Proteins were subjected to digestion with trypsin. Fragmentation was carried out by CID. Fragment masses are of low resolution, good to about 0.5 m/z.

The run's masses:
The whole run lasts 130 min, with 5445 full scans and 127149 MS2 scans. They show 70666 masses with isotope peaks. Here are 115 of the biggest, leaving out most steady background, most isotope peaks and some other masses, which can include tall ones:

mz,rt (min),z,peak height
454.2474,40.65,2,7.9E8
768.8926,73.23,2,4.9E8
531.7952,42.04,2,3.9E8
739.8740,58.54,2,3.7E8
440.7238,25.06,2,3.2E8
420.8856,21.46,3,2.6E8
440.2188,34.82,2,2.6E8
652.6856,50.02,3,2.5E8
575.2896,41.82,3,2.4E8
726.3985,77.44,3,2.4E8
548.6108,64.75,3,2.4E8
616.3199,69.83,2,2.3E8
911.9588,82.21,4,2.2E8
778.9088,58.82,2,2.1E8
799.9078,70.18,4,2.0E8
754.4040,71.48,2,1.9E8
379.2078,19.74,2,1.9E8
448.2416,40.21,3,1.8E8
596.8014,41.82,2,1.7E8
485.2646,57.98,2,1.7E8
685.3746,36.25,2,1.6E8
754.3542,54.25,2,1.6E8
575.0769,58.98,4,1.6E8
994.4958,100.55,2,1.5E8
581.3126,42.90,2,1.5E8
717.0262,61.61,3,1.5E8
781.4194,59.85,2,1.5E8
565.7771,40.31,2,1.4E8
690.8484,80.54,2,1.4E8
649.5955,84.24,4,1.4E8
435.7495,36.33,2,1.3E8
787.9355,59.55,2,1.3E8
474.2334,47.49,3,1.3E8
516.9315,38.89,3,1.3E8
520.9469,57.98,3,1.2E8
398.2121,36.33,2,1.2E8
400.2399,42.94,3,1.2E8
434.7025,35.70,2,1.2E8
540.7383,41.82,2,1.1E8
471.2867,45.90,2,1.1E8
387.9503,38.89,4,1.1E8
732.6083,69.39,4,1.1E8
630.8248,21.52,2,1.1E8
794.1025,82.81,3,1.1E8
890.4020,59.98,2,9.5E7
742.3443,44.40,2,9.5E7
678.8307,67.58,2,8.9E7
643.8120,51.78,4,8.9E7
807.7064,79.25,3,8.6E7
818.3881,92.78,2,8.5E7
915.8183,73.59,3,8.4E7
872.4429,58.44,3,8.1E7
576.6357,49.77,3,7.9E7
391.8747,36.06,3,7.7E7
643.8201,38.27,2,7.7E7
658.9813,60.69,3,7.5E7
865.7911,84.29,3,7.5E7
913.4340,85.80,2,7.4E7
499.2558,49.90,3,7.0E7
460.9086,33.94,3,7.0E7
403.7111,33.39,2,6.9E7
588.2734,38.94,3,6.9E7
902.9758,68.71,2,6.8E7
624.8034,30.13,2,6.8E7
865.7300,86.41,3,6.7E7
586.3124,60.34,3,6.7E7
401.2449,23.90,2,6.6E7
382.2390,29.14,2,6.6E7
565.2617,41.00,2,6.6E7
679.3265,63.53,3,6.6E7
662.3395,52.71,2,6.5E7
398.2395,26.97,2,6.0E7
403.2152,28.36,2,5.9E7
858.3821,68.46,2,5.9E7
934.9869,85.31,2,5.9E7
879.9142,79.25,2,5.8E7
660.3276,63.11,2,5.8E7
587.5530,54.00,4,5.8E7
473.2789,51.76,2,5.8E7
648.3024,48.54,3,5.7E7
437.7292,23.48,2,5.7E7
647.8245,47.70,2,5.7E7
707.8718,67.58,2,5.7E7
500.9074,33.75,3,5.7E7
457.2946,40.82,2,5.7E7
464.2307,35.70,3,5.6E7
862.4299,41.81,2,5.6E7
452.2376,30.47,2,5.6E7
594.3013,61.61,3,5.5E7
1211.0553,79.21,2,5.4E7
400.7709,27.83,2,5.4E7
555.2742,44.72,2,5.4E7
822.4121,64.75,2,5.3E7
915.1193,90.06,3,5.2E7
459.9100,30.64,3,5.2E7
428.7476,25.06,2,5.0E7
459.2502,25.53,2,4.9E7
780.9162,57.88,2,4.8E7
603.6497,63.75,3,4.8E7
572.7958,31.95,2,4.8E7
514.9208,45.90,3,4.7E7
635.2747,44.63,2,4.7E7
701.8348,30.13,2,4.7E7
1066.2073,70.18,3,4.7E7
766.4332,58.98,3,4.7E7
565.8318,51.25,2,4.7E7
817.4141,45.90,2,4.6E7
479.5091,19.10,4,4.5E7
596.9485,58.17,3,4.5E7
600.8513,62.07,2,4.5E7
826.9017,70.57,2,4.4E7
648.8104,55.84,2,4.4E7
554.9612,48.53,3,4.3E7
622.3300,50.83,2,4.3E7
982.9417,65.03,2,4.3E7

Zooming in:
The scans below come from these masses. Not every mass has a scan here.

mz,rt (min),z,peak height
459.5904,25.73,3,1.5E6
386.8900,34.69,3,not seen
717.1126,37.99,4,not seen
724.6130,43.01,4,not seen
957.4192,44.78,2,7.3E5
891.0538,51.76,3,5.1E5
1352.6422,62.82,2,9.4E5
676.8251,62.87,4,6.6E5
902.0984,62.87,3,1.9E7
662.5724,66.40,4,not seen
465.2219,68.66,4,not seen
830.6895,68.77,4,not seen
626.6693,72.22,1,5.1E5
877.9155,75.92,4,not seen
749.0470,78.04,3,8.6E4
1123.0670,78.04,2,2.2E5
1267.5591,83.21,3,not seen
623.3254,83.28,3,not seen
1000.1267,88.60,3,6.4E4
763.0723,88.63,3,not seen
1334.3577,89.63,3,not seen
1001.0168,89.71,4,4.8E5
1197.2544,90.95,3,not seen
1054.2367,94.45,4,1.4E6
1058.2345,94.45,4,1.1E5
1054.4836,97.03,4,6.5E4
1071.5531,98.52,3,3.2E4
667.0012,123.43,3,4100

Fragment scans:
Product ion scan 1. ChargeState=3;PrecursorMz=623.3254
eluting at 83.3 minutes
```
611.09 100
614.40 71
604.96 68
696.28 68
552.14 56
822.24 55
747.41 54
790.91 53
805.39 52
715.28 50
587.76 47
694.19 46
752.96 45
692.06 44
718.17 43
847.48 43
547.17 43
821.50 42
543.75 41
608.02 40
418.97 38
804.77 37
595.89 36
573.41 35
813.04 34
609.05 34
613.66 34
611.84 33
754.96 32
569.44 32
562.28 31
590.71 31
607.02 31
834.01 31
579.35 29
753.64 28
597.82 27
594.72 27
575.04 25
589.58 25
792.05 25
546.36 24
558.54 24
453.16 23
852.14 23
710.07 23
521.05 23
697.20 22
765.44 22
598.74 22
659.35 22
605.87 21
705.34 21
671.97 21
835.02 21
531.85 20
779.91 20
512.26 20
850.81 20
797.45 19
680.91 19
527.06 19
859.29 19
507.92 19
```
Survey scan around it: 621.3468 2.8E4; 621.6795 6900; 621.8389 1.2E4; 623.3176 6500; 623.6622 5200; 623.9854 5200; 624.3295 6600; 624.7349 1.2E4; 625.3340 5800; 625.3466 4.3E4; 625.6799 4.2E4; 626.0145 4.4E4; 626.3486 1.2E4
Match: ILDPYITSEAAFQMLR [fairly high, 90%]
Matched peaks: b10^2+ 552.14 | b14^2+ 790.91 | b6 or y12^2+ 715.28 | b11^2+ 587.76 | y5 694.19 | b15^2+ 847.48 | y4 547.17 | y14^2+ 821.50 | y3 418.97 | y6 765.44

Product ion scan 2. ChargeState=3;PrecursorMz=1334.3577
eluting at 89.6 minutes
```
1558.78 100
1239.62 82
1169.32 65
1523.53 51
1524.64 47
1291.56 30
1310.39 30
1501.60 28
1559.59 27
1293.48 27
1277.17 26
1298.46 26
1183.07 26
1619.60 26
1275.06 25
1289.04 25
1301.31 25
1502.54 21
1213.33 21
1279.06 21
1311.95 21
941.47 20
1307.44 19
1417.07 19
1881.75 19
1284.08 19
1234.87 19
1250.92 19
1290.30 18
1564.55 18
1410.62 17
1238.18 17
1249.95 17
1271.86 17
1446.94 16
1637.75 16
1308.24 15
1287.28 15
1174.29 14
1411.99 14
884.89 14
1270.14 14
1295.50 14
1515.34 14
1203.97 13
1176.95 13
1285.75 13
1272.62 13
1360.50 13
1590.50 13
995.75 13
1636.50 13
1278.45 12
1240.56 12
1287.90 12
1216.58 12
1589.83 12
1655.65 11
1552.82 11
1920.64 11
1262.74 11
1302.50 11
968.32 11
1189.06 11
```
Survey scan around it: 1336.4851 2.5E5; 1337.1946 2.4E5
Match: YRGEEEPFHSVGLPIGLPLSSVIPYTHFDVQFLEK [low, 60%]
Matched peaks: b23^2+ 1239.62 | y12 1523.53 | y12 iso1 1524.64 | b13 1501.60 | b22^2+ 1183.07 | b13 iso1 1502.54 | b17^2+ 941.47 | y23^2+ 1307.44 | b17 1881.75 | y22^2+ 1250.92 | b16^2+ or y24-H2O^3+ 884.89 | b34^3+ 1285.75 | a12 or b25-H2O^2+ 1360.50 | y13 1636.50 | b24^2+ 1287.90

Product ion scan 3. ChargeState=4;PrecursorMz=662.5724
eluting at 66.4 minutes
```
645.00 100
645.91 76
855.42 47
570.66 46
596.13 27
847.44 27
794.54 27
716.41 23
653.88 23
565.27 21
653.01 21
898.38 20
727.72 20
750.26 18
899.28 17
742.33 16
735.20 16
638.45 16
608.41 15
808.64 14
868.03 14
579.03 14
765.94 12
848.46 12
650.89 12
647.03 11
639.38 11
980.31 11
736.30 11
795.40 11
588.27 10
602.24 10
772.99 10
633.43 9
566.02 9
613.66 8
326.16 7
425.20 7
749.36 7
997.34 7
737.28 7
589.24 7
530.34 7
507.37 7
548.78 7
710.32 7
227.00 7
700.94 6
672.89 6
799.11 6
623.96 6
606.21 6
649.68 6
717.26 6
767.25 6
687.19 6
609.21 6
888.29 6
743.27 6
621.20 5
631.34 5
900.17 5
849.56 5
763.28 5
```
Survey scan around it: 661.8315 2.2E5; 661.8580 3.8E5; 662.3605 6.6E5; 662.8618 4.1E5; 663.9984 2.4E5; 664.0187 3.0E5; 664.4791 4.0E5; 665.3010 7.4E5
Match: STEECLSYFGVSETTGLTPDQVKR [fairly high, 90%]
Matched peaks: y5 or b6-H2O 645.00 | y15^2+ 794.54 | y13^2+ 716.41 | b7 750.26 | y6 742.33 | y11^2+ 608.41 | y16^2+ 868.03 | y16^3+ 579.03 | y14^2+ 765.94 | y17^3+ 633.43 | y4 530.34 | y9^2+ 507.37 | y12^2+ 672.89 | b14^2+ 767.25 | y6 iso1 743.27

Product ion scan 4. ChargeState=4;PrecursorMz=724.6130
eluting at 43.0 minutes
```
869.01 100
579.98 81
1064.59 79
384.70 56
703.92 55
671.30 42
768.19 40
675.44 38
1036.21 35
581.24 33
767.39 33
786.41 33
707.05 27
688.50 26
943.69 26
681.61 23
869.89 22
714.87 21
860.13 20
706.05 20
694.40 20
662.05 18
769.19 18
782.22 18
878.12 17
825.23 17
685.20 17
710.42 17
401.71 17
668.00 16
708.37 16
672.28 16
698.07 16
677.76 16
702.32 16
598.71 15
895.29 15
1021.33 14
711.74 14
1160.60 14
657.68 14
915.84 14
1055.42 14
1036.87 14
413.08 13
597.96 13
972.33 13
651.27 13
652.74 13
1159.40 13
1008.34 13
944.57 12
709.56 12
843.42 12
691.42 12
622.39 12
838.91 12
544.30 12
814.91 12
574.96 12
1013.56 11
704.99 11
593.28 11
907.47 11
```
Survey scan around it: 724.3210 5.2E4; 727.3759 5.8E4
Match: unassigned

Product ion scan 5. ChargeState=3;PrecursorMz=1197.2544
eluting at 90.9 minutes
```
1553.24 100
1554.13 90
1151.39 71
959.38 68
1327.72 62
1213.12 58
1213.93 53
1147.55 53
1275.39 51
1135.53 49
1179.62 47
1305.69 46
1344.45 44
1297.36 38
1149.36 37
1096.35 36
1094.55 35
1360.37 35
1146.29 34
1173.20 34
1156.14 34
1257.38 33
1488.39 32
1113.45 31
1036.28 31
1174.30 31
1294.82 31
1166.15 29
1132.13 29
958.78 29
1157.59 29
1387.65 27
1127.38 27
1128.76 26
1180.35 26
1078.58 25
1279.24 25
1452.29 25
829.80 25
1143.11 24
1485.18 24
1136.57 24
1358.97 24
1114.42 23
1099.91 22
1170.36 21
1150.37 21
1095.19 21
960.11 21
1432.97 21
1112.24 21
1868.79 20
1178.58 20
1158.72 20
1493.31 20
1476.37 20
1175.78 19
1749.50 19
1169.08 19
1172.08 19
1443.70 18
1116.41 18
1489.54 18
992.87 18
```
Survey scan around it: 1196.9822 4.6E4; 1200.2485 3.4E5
Match: unassigned

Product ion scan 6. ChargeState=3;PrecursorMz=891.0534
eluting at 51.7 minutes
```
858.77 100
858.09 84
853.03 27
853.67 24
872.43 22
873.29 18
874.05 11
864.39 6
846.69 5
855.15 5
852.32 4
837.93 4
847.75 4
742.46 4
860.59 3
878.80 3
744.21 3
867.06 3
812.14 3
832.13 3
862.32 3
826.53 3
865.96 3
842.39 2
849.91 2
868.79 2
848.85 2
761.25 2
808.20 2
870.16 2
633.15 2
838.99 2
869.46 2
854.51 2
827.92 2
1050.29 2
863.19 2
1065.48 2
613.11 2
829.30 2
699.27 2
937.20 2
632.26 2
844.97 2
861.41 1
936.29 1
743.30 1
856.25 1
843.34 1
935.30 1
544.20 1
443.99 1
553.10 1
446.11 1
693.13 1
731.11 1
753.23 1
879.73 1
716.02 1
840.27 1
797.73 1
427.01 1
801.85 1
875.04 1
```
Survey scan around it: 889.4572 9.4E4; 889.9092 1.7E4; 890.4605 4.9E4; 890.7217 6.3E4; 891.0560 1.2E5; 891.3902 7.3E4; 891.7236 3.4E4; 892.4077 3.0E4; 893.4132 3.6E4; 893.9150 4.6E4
Match: DDDDIDLFGSDDEEESEEAKKLR picked at isotope +1 [very low, 30%]
Matched peaks: -

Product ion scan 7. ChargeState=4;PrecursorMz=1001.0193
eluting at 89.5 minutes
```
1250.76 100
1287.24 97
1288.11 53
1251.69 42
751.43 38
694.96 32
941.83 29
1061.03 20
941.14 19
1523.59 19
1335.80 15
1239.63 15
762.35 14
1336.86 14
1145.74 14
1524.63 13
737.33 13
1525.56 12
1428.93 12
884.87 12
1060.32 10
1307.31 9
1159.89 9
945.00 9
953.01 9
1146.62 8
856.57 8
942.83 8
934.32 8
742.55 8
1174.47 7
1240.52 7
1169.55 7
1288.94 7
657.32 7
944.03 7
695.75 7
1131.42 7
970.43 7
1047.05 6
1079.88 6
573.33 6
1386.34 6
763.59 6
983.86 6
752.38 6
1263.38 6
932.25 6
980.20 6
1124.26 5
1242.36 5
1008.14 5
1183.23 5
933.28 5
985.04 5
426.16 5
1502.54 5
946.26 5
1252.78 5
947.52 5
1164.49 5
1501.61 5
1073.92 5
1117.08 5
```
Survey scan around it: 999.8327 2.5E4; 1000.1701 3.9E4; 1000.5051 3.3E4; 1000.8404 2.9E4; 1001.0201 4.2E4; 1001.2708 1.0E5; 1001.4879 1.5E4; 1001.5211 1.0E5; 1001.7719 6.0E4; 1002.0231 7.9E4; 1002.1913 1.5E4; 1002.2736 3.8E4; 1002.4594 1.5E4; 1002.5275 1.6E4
Match: YRGEEEPFHSVGLPIGLPLSSVIPYTHFDVQFLEK [fairly high, 90%]
Matched peaks: y22^2+ 1250.76 | b13^2+ 751.43 | b12^2+ 694.96 | b17^2+ 941.83 | y18^2+ 1061.03 | y12 1523.59 | y24^2+ 1335.80 | b23^2+ 1239.63 | y12^2+ 762.35 | y12 iso1 1524.63 | y26^2+ 1428.93 | b16^2+ or y24-H2O^3+ 884.87 | y23^2+ 1307.31 | y26^3+ 953.01 | b15^2+ 856.57 | b22^2+ 1183.23 | b13 iso1 1502.54 | b13 1501.61

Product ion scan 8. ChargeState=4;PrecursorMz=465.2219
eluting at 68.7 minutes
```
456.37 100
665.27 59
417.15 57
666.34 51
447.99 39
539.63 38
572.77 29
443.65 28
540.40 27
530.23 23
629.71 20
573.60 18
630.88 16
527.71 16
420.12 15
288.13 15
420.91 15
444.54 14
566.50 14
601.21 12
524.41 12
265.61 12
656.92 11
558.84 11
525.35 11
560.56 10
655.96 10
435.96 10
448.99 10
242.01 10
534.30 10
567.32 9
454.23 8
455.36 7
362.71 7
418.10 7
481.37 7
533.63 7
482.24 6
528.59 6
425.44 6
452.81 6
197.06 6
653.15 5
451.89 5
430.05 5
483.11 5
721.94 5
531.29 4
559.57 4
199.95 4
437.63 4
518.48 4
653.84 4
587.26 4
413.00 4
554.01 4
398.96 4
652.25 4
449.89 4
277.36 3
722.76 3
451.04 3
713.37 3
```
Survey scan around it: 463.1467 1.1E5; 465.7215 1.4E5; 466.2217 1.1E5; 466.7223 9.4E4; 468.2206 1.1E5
Match: no reliable match

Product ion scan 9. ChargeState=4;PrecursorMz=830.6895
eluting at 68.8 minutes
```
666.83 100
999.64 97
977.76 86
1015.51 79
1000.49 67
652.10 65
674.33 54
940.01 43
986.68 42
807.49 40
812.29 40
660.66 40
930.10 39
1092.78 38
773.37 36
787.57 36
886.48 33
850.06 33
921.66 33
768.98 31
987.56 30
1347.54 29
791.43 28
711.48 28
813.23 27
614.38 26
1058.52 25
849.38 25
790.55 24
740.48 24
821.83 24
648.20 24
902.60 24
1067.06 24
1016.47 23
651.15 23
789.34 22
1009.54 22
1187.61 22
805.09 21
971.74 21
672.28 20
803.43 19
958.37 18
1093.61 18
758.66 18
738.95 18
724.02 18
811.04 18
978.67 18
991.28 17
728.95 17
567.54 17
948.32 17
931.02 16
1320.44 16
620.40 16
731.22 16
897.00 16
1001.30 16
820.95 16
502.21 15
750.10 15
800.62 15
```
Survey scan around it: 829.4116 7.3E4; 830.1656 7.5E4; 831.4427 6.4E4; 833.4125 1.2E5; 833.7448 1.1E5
Match: DDMVLPFEPVPVLEIPGIGNLPAVTVCDELK [low, 50%]
Matched peaks: y9 977.76 | y7 807.49 | b20^2+ 1067.06 | y7-H2O 789.34 | y11 1187.61 | y9 iso1 978.67 | y19^2+ 991.28

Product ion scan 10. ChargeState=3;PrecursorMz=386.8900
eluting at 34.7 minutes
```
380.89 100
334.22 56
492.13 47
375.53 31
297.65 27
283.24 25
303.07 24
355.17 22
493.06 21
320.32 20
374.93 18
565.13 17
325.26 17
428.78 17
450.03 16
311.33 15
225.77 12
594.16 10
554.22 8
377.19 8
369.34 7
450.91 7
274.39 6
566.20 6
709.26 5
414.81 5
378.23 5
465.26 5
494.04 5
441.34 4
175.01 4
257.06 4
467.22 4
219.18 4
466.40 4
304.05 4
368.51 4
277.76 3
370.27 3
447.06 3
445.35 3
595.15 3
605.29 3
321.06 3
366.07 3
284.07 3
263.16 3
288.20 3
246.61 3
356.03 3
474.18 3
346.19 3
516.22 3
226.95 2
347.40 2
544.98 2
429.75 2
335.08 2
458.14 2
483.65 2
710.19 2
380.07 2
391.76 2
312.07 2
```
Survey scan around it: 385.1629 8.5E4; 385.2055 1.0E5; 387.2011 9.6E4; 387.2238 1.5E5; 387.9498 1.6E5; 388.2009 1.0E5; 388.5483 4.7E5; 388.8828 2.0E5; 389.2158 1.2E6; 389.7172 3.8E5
Match: KPLNTLDVMK [high, 99%]
Matched peaks: precursor-H2O^3+ 380.89 | b6^2+ 334.22 | y4 492.13 | y5^2+ 303.07 | y4 iso1 493.06 | b6-H2O^2+ 325.26 | b5 554.22 | y3 377.19 | y5 605.29

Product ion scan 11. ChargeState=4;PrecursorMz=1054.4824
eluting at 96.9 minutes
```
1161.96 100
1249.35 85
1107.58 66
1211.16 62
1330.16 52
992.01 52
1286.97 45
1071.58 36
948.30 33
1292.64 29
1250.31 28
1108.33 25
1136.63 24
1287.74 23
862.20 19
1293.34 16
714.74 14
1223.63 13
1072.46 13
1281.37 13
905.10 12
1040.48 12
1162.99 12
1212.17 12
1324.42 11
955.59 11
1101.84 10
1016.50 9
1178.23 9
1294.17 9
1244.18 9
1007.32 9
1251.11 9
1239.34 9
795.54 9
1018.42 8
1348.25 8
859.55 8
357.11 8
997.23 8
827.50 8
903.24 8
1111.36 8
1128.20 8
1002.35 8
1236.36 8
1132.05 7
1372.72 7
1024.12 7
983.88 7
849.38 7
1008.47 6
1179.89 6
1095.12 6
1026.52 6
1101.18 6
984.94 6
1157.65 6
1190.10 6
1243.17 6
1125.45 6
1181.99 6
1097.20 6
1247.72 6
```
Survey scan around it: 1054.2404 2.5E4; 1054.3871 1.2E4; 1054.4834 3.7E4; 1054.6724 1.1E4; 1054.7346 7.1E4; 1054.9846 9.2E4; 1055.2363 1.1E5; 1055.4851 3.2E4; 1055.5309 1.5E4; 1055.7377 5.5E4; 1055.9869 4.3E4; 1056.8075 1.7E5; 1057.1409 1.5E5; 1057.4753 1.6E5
Match: LNEIDFYEAFMEEPMTIPDKPN(+0.98)SEEEIVSFVEEHR [medium, 80%]
Matched peaks: y29^3+ 1161.96 | y31^3+ 1249.35 | y28^3+ 1107.58 | y30^3+ 1211.16 | y33^3+ 1330.16 | y25^3+ 992.01 | y32^3+ 1286.97 | y18^2+ 1071.58 | y24^3+ 948.30 | y22^2+ 1292.64 | y22^3+ 862.20 | y18^3+ 714.74 | y21^2+ 1244.18 | b8-NH3 1007.32 | y13^2+ 795.54 | b23-H2O^2+ or y23-H2O^2+ 1348.25 | b3 357.11 | y7 903.24 | y19^2+ 1128.20 | y8 1002.35 | b8-NH3 iso1 1008.47

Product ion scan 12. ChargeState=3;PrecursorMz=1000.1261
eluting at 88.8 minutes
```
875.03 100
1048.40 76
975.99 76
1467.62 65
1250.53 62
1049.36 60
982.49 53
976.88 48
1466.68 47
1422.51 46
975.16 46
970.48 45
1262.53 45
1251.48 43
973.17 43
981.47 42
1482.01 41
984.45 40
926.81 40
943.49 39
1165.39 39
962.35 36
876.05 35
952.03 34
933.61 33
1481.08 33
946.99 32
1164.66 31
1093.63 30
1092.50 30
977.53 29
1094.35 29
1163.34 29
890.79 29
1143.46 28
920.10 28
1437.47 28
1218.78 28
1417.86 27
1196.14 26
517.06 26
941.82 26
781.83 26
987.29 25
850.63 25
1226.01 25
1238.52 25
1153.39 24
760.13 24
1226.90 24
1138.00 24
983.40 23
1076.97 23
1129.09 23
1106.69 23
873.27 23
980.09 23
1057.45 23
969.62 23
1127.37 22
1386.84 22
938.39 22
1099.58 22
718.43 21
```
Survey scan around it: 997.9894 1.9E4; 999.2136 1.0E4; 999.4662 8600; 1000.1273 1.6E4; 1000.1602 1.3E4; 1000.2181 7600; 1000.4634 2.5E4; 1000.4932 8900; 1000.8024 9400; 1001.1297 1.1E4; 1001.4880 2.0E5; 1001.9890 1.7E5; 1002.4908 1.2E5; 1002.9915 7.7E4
Match: FKEPPAYGPMCDILWSDPLEDFGNEK [fairly high, 90%]
Matched peaks: b15^2+ 875.03 | y9 1048.40 | b17^2+ 975.99 | y11 1250.53 | y9 iso1 1049.36 | y11 iso1 1251.48 | y20^2+ 1165.39 | y10 1163.34 | b14^2+ 781.83 | b9-H2O 969.62

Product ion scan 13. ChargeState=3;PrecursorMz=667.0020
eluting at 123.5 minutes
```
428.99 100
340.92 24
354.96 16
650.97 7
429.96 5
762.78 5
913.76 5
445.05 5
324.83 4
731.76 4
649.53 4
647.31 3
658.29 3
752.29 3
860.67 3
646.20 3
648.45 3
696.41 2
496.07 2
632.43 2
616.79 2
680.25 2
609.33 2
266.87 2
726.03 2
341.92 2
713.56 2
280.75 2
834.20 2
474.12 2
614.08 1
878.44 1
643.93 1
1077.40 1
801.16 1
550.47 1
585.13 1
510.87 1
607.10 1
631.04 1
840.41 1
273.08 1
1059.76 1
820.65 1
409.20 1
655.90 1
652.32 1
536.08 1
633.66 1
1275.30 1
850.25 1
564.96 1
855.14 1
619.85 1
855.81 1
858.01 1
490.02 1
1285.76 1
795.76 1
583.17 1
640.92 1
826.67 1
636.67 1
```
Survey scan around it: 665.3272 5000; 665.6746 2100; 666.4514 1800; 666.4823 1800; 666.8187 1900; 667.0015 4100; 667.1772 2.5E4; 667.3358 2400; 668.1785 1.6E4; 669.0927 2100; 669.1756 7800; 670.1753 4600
Match: (+42.01)-MDLM(+15.99)SALSLGELALSFSR [low, 60%]; or (+42.01)-M(+15.99)DLMSALSLGELALSFSR [very low, 30%]
Matched peaks under the best match: y6^2+ 340.92 | y17^2+ 913.76 | y12^2+ 647.31 | b14^2+ 752.29 | y4 496.07 | y6 680.25 | y5 609.33 | y14^2+ 726.03

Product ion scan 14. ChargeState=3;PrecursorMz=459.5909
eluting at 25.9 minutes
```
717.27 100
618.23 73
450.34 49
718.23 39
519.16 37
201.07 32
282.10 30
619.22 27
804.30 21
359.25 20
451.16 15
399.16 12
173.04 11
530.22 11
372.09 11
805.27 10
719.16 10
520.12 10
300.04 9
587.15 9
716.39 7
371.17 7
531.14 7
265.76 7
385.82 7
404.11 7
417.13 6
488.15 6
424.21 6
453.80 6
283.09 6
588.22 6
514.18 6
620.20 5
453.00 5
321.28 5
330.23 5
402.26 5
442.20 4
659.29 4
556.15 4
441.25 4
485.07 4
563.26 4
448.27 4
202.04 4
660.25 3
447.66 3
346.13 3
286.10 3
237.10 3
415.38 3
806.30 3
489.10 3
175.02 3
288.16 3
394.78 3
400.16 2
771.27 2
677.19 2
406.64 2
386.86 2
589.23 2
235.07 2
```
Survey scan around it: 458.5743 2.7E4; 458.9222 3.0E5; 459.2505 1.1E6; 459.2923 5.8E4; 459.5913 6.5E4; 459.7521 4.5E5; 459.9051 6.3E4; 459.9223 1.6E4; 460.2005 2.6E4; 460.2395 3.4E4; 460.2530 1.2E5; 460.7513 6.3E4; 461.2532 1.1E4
Match: LSC(+57.02)IGKTSQGVVK [fairly high, 85%]
Matched peaks: b2 201.07 | a2 or y3^2+ 173.04 | y5 530.22 | b7-NH3^2+ or b7-H2O^2+ 372.09 | y6-H2O^2+ 300.04 | y4 402.26 | b6 659.29

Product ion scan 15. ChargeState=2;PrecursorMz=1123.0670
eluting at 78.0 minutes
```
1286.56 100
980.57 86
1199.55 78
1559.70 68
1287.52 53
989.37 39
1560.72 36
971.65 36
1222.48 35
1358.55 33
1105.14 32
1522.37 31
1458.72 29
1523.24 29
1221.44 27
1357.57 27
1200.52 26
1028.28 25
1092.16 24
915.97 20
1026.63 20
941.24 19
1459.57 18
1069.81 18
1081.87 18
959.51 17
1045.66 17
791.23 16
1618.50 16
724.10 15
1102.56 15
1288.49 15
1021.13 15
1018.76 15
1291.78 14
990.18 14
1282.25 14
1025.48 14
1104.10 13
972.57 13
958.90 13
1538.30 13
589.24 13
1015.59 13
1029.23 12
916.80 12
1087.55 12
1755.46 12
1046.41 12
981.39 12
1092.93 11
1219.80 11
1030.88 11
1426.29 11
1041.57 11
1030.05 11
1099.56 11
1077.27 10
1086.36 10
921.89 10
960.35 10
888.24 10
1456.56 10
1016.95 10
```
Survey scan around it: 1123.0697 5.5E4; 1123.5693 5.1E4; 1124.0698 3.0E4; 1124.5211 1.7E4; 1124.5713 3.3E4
Match: GEVPCTVTTASPLDDAVLSELK [fairly high, 90%]
Matched peaks: y12 1286.56 | y19^2+ 980.57 | y11 1199.55 | y15 1559.70 | y12 iso1 1287.52 | y9 989.37 | y15 iso1 1560.72 | y14 1458.72 | y13 1357.57 | y11 iso1 1200.52 | b11-H2O 1028.28 | b10-H2O 941.24 | y14 iso1 1459.57 | y10 1102.56 | y9 iso1 990.18 | y5 589.24 | b11-H2O iso1 1029.23 | b11 1046.41 | b9 888.24

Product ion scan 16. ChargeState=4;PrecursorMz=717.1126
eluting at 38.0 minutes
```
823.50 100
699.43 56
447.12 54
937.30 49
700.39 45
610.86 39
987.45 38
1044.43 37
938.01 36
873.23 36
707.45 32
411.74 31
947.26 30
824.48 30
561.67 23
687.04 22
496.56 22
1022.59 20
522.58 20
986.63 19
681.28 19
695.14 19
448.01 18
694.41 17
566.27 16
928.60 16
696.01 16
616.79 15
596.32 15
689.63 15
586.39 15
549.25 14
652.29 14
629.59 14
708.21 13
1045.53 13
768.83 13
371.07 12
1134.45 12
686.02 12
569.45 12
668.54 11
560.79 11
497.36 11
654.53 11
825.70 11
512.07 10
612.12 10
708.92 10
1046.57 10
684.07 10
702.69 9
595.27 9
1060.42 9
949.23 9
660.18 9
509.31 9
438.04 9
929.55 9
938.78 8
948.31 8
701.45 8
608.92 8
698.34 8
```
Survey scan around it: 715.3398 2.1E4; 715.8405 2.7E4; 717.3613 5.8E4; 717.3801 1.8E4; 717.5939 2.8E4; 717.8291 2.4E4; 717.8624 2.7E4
Match: RTLHEGQAVEVPDESSSSADKPELGVK [fairly high, 90%]
Matched peaks: y16^2+ 823.50 | b20^3+ 699.43 | b8^2+ 447.12 | y18^2+ 937.30 | b11^2+ 610.86 | y19^2+ 987.45 | y17^2+ 873.23 | b7^2+ 411.74 | y20^2+ 1022.59 | b6 694.41 | b3 371.07

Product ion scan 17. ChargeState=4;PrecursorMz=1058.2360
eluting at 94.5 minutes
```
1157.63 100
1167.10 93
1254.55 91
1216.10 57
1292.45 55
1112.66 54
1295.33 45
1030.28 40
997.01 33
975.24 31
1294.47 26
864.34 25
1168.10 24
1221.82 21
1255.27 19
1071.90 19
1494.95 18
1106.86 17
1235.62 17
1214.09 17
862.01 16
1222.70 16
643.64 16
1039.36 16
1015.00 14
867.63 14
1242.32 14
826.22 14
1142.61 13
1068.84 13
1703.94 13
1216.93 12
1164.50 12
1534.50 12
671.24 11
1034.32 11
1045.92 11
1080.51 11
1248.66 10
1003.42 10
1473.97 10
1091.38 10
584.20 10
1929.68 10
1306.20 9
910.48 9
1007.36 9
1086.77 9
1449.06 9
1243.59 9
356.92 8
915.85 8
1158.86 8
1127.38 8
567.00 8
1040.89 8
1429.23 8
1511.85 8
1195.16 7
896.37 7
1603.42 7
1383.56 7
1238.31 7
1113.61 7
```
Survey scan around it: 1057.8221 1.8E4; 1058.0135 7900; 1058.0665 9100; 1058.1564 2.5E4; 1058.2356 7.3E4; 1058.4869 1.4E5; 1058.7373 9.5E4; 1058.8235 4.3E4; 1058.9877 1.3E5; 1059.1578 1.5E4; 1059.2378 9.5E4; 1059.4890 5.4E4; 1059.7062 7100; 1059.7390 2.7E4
Match: LNEIDFYEAFM(+15.99)EEPMTIPDKPNSEEEIVSFVEEHR [medium, 80%]; or LNEIDFYEAFMEEPM(+15.99)TIPDKPNSEEEIVSFVEEHR [very low, 10%]
Matched peaks under the best match: y29^3+ 1167.10 | y31^3+ 1254.55 | y22^2+ 1292.45 | y28^3+ 1112.66 | y25^3+ 997.01 | b21-H2O^2+ 1255.27 | y25^2+ 1494.95 | y22^3+ 862.01 | b19-H2O^2+ 1142.61 | y14 1703.94 | b17^2+ or y26^3+ 1045.92 | b8-NH3 1007.36 | y21^2+ 1243.59 | y19^2+ 1127.38 | b24^2+ 1429.23

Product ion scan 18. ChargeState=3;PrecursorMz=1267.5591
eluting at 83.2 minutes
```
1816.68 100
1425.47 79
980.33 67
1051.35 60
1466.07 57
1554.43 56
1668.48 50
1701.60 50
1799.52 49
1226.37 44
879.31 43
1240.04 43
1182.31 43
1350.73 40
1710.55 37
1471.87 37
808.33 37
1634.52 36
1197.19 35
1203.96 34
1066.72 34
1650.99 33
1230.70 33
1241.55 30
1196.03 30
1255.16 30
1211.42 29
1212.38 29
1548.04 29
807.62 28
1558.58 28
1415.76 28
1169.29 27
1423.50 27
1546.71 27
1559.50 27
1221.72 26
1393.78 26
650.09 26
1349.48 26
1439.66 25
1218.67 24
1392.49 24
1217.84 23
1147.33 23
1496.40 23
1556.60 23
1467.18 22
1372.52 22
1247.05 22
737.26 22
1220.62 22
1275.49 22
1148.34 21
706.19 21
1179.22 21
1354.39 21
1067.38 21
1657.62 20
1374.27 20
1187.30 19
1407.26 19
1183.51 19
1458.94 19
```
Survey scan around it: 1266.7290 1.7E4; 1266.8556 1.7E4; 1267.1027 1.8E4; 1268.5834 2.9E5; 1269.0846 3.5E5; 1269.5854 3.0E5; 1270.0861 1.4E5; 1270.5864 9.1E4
Match: QTAEYMQTHSDDFLPFLTNPSTGDMYTPEEFGK picked at isotope +3 [low, 55%]; or QTAEYMQTHSDDFLPFLTN(+0.98)PSTGDMYTPEEFGK picked at isotope +2 [very low, 5%]
Matched peaks under the best match: b13 1554.43 | y21^2+ 1196.03 | y7 807.62 | y14 1558.58 | b20^2+ 1169.29 | y25^2+ 1423.50 | b27^2+ 1546.71 | y14 iso1 1559.50 | b24^2+ 1349.48 | b26^2+ 1496.40 | b11-NH3 1275.49 | y6 or b6-H2O 706.19 | y21-H2O^2+ 1187.30

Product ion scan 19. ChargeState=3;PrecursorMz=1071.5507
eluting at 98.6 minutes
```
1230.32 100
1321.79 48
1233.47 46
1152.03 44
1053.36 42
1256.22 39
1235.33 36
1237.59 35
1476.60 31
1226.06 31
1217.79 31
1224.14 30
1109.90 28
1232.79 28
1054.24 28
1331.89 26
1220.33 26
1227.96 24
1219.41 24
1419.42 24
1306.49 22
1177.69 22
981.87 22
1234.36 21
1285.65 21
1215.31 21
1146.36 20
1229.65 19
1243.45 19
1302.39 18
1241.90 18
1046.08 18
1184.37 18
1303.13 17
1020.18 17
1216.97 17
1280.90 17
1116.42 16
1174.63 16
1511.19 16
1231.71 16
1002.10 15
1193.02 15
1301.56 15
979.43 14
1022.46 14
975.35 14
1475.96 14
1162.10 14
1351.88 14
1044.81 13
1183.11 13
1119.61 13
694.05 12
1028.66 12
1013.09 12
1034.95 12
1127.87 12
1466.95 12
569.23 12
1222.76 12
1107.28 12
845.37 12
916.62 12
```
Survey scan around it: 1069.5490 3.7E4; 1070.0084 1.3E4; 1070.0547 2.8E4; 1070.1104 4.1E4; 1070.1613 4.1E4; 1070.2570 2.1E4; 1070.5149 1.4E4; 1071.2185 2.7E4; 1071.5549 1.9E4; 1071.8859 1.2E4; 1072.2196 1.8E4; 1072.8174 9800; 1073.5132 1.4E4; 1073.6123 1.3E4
Match: no reliable match

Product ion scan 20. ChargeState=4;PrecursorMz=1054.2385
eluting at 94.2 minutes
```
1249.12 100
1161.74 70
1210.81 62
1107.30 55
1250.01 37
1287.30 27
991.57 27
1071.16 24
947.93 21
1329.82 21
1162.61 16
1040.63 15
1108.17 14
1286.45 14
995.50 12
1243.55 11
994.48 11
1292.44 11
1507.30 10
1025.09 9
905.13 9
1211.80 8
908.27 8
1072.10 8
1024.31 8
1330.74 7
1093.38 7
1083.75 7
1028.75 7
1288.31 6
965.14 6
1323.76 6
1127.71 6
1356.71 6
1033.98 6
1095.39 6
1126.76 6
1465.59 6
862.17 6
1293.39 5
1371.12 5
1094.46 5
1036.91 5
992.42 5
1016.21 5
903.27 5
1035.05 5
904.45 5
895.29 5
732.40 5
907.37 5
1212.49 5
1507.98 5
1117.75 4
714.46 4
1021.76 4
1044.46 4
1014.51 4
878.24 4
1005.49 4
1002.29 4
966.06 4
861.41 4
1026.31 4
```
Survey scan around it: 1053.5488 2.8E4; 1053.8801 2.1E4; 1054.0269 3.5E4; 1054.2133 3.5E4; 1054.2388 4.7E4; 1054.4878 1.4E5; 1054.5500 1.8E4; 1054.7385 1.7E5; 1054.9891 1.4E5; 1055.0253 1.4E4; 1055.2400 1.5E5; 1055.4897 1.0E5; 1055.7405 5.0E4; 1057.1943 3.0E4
Match: LNEIDFYEAFMEEPMTIPDKPNSEEEIVSFVEEHR [high, 99%]
Matched peaks: y31^3+ 1249.12 | y29^3+ 1161.74 | y30^3+ 1210.81 | y28^3+ 1107.30 | y25^3+ 991.57 | y18^2+ 1071.16 | y24^3+ 947.93 | y33^3+ 1329.82 | y26^3+ 1040.63 | y21^2+ 1243.55 | y22^2+ 1292.44 | y23^3+ 905.13 | y19^2+ 1127.71 | b9 1095.39 | b7 895.29 | b6 732.40

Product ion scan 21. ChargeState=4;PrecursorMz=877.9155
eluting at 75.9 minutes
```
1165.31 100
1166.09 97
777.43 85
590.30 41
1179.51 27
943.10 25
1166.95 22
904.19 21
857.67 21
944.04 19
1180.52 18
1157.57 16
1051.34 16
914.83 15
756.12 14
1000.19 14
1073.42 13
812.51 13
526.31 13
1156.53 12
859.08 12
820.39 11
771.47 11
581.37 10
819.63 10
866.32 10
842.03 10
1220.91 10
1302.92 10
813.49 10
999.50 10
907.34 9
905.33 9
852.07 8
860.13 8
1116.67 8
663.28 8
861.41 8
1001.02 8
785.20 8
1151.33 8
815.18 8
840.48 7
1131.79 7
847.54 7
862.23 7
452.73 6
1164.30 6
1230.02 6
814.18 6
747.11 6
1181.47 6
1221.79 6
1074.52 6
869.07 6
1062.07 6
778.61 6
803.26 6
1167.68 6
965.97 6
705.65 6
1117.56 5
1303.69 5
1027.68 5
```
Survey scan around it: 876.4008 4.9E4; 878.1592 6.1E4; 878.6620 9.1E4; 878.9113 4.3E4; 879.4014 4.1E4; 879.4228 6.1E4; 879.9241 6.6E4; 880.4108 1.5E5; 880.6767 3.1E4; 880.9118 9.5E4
Match: FRC(+57.02)PETLFQPSFIGMESAGIHETTYNSIM(+15.99)K picked at isotope +1 [fairly high, 85%]
Matched peaks: y21^2+ 1165.31 | y21^3+ 777.43 | b9^2+ 590.30 | b9 1179.51 | y17^2+ 943.10 | b7 904.19 | b9 iso1 1180.52 | b8 1051.34 | y16^2+ 914.83 | b12^2+ 756.12 | y19^2+ 1073.42 | b13^2+ 812.51 | b8^2+ 526.31 | y6 771.47 | y23^2+ 1302.92 | y18^2+ 999.50 | b7 iso1 905.33 | y20^2+ 1116.67 | b7^2+ 452.73

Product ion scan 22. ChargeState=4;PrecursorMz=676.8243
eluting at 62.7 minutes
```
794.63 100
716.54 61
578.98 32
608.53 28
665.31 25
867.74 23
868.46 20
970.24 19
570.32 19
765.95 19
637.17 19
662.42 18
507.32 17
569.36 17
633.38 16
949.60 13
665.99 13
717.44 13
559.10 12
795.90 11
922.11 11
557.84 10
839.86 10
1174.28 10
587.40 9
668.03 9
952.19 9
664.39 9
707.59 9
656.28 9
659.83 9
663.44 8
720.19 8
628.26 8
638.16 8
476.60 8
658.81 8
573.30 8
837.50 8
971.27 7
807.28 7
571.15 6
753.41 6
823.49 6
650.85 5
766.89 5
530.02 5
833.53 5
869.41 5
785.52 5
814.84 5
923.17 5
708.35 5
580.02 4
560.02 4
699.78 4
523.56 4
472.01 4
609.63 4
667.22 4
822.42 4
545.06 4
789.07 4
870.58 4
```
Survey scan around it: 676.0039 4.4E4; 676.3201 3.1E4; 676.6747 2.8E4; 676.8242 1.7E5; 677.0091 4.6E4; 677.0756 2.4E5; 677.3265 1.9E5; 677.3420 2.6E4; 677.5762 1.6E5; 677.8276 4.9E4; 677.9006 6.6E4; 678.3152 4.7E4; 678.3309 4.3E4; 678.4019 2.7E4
Compared with scan 3, this peptide measures about 57.01 Da heavier. The peaks in common include scan 3's y9^2+, y11^2+, y13^2+, y14^2+, y15^2+ and y16^3+. Shifted by that mass, divided by the ion's charge: scan 3's b7 to 807.28, b14^2+ to 795.90.
Match: STEEC(+57.02)LSYFGVSETTGLTPDQVKR [high, 99%]
Matched peaks: y15^2+ 794.63 | y13^2+ 716.54 | y16^3+ 578.98 | y11^2+ 608.53 | b8 970.24 | y14^2+ 765.95 | y9^2+ 507.32 | y17^2+ 949.60 | b14^2+ 795.90 | y10^2+ 557.84 | b10 1174.28 | b6 720.19 | b8 iso1 971.27 | b7 807.28

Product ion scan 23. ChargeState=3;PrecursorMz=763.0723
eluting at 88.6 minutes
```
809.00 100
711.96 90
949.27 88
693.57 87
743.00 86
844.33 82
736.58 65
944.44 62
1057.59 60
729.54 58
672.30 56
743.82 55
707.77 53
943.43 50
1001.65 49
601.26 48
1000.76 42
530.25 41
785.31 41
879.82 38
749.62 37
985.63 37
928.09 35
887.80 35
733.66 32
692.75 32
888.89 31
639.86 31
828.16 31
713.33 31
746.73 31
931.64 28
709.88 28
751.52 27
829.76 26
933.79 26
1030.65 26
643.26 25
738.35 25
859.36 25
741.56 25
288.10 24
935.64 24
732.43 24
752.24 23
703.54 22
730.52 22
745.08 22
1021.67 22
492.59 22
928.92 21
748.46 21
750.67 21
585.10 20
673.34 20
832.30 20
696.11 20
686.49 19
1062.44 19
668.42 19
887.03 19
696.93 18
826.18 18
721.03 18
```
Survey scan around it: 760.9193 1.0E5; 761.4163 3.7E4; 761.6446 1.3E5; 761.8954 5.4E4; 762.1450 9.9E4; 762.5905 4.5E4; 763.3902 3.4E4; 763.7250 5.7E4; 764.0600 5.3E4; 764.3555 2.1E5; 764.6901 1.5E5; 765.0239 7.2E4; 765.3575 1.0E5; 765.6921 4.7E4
Match: GFLQVQGVDGSPEMLKQARAR [fairly high, 95%]
Matched peaks: b16^2+ 844.33 | b9 944.44 | y6 729.54 | y12^2+ 672.30 | b18^2+ 943.43 | b10 1001.65 | y5 601.26 | y18^2+ 985.63 | b19^2+ 1021.67 | y13-H2O^2+ 721.03

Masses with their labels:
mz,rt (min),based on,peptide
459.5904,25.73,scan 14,LSC(+57.02)IGKTSQGVVK
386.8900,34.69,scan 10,KPLNTLDVMK
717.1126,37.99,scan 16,RTLHEGQAVEVPDESSSSADKPELGVK
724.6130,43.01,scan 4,not assigned
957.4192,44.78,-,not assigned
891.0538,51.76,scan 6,DDDDIDLFGSDDEEESEEAKKLR picked at isotope +1 (only a guess)
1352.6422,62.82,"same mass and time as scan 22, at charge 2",STEEC(+57.02)LSYFGVSETTGLTPDQVKR
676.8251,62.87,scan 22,STEEC(+57.02)LSYFGVSETTGLTPDQVKR
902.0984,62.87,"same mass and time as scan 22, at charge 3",STEEC(+57.02)LSYFGVSETTGLTPDQVKR
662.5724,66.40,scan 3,STEECLSYFGVSETTGLTPDQVKR
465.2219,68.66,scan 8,not assigned
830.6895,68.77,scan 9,DDMVLPFEPVPVLEIPGIGNLPAVTVCDELK (only a guess)
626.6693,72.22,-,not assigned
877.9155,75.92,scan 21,FRC(+57.02)PETLFQPSFIGMESAGIHETTYNSIM(+15.99)K picked at isotope +1
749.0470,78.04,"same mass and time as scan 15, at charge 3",GEVPCTVTTASPLDDAVLSELK
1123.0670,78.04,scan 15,GEVPCTVTTASPLDDAVLSELK
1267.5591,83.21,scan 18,QTAEYMQTHSDDFLPFLTNPSTGDMYTPEEFGK picked at isotope +3 (uncertain)
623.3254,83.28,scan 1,ILDPYITSEAAFQMLR
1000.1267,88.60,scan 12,FKEPPAYGPMCDILWSDPLEDFGNEK
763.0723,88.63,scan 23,GFLQVQGVDGSPEMLKQARAR
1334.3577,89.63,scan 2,YRGEEEPFHSVGLPIGLPLSSVIPYTHFDVQFLEK (uncertain)
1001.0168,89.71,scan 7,YRGEEEPFHSVGLPIGLPLSSVIPYTHFDVQFLEK
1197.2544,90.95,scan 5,not assigned
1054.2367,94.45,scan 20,LNEIDFYEAFMEEPMTIPDKPNSEEEIVSFVEEHR
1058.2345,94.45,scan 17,LNEIDFYEAFM(+15.99)EEPMTIPDKPNSEEEIVSFVEEHR (site uncertain)
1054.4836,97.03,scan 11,LNEIDFYEAFMEEPMTIPDKPN(+0.98)SEEEIVSFVEEHR (uncertain)
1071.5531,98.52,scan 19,not assigned
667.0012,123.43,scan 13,(+42.01)-MDLM(+15.99)SALSLGELALSFSR (site uncertain)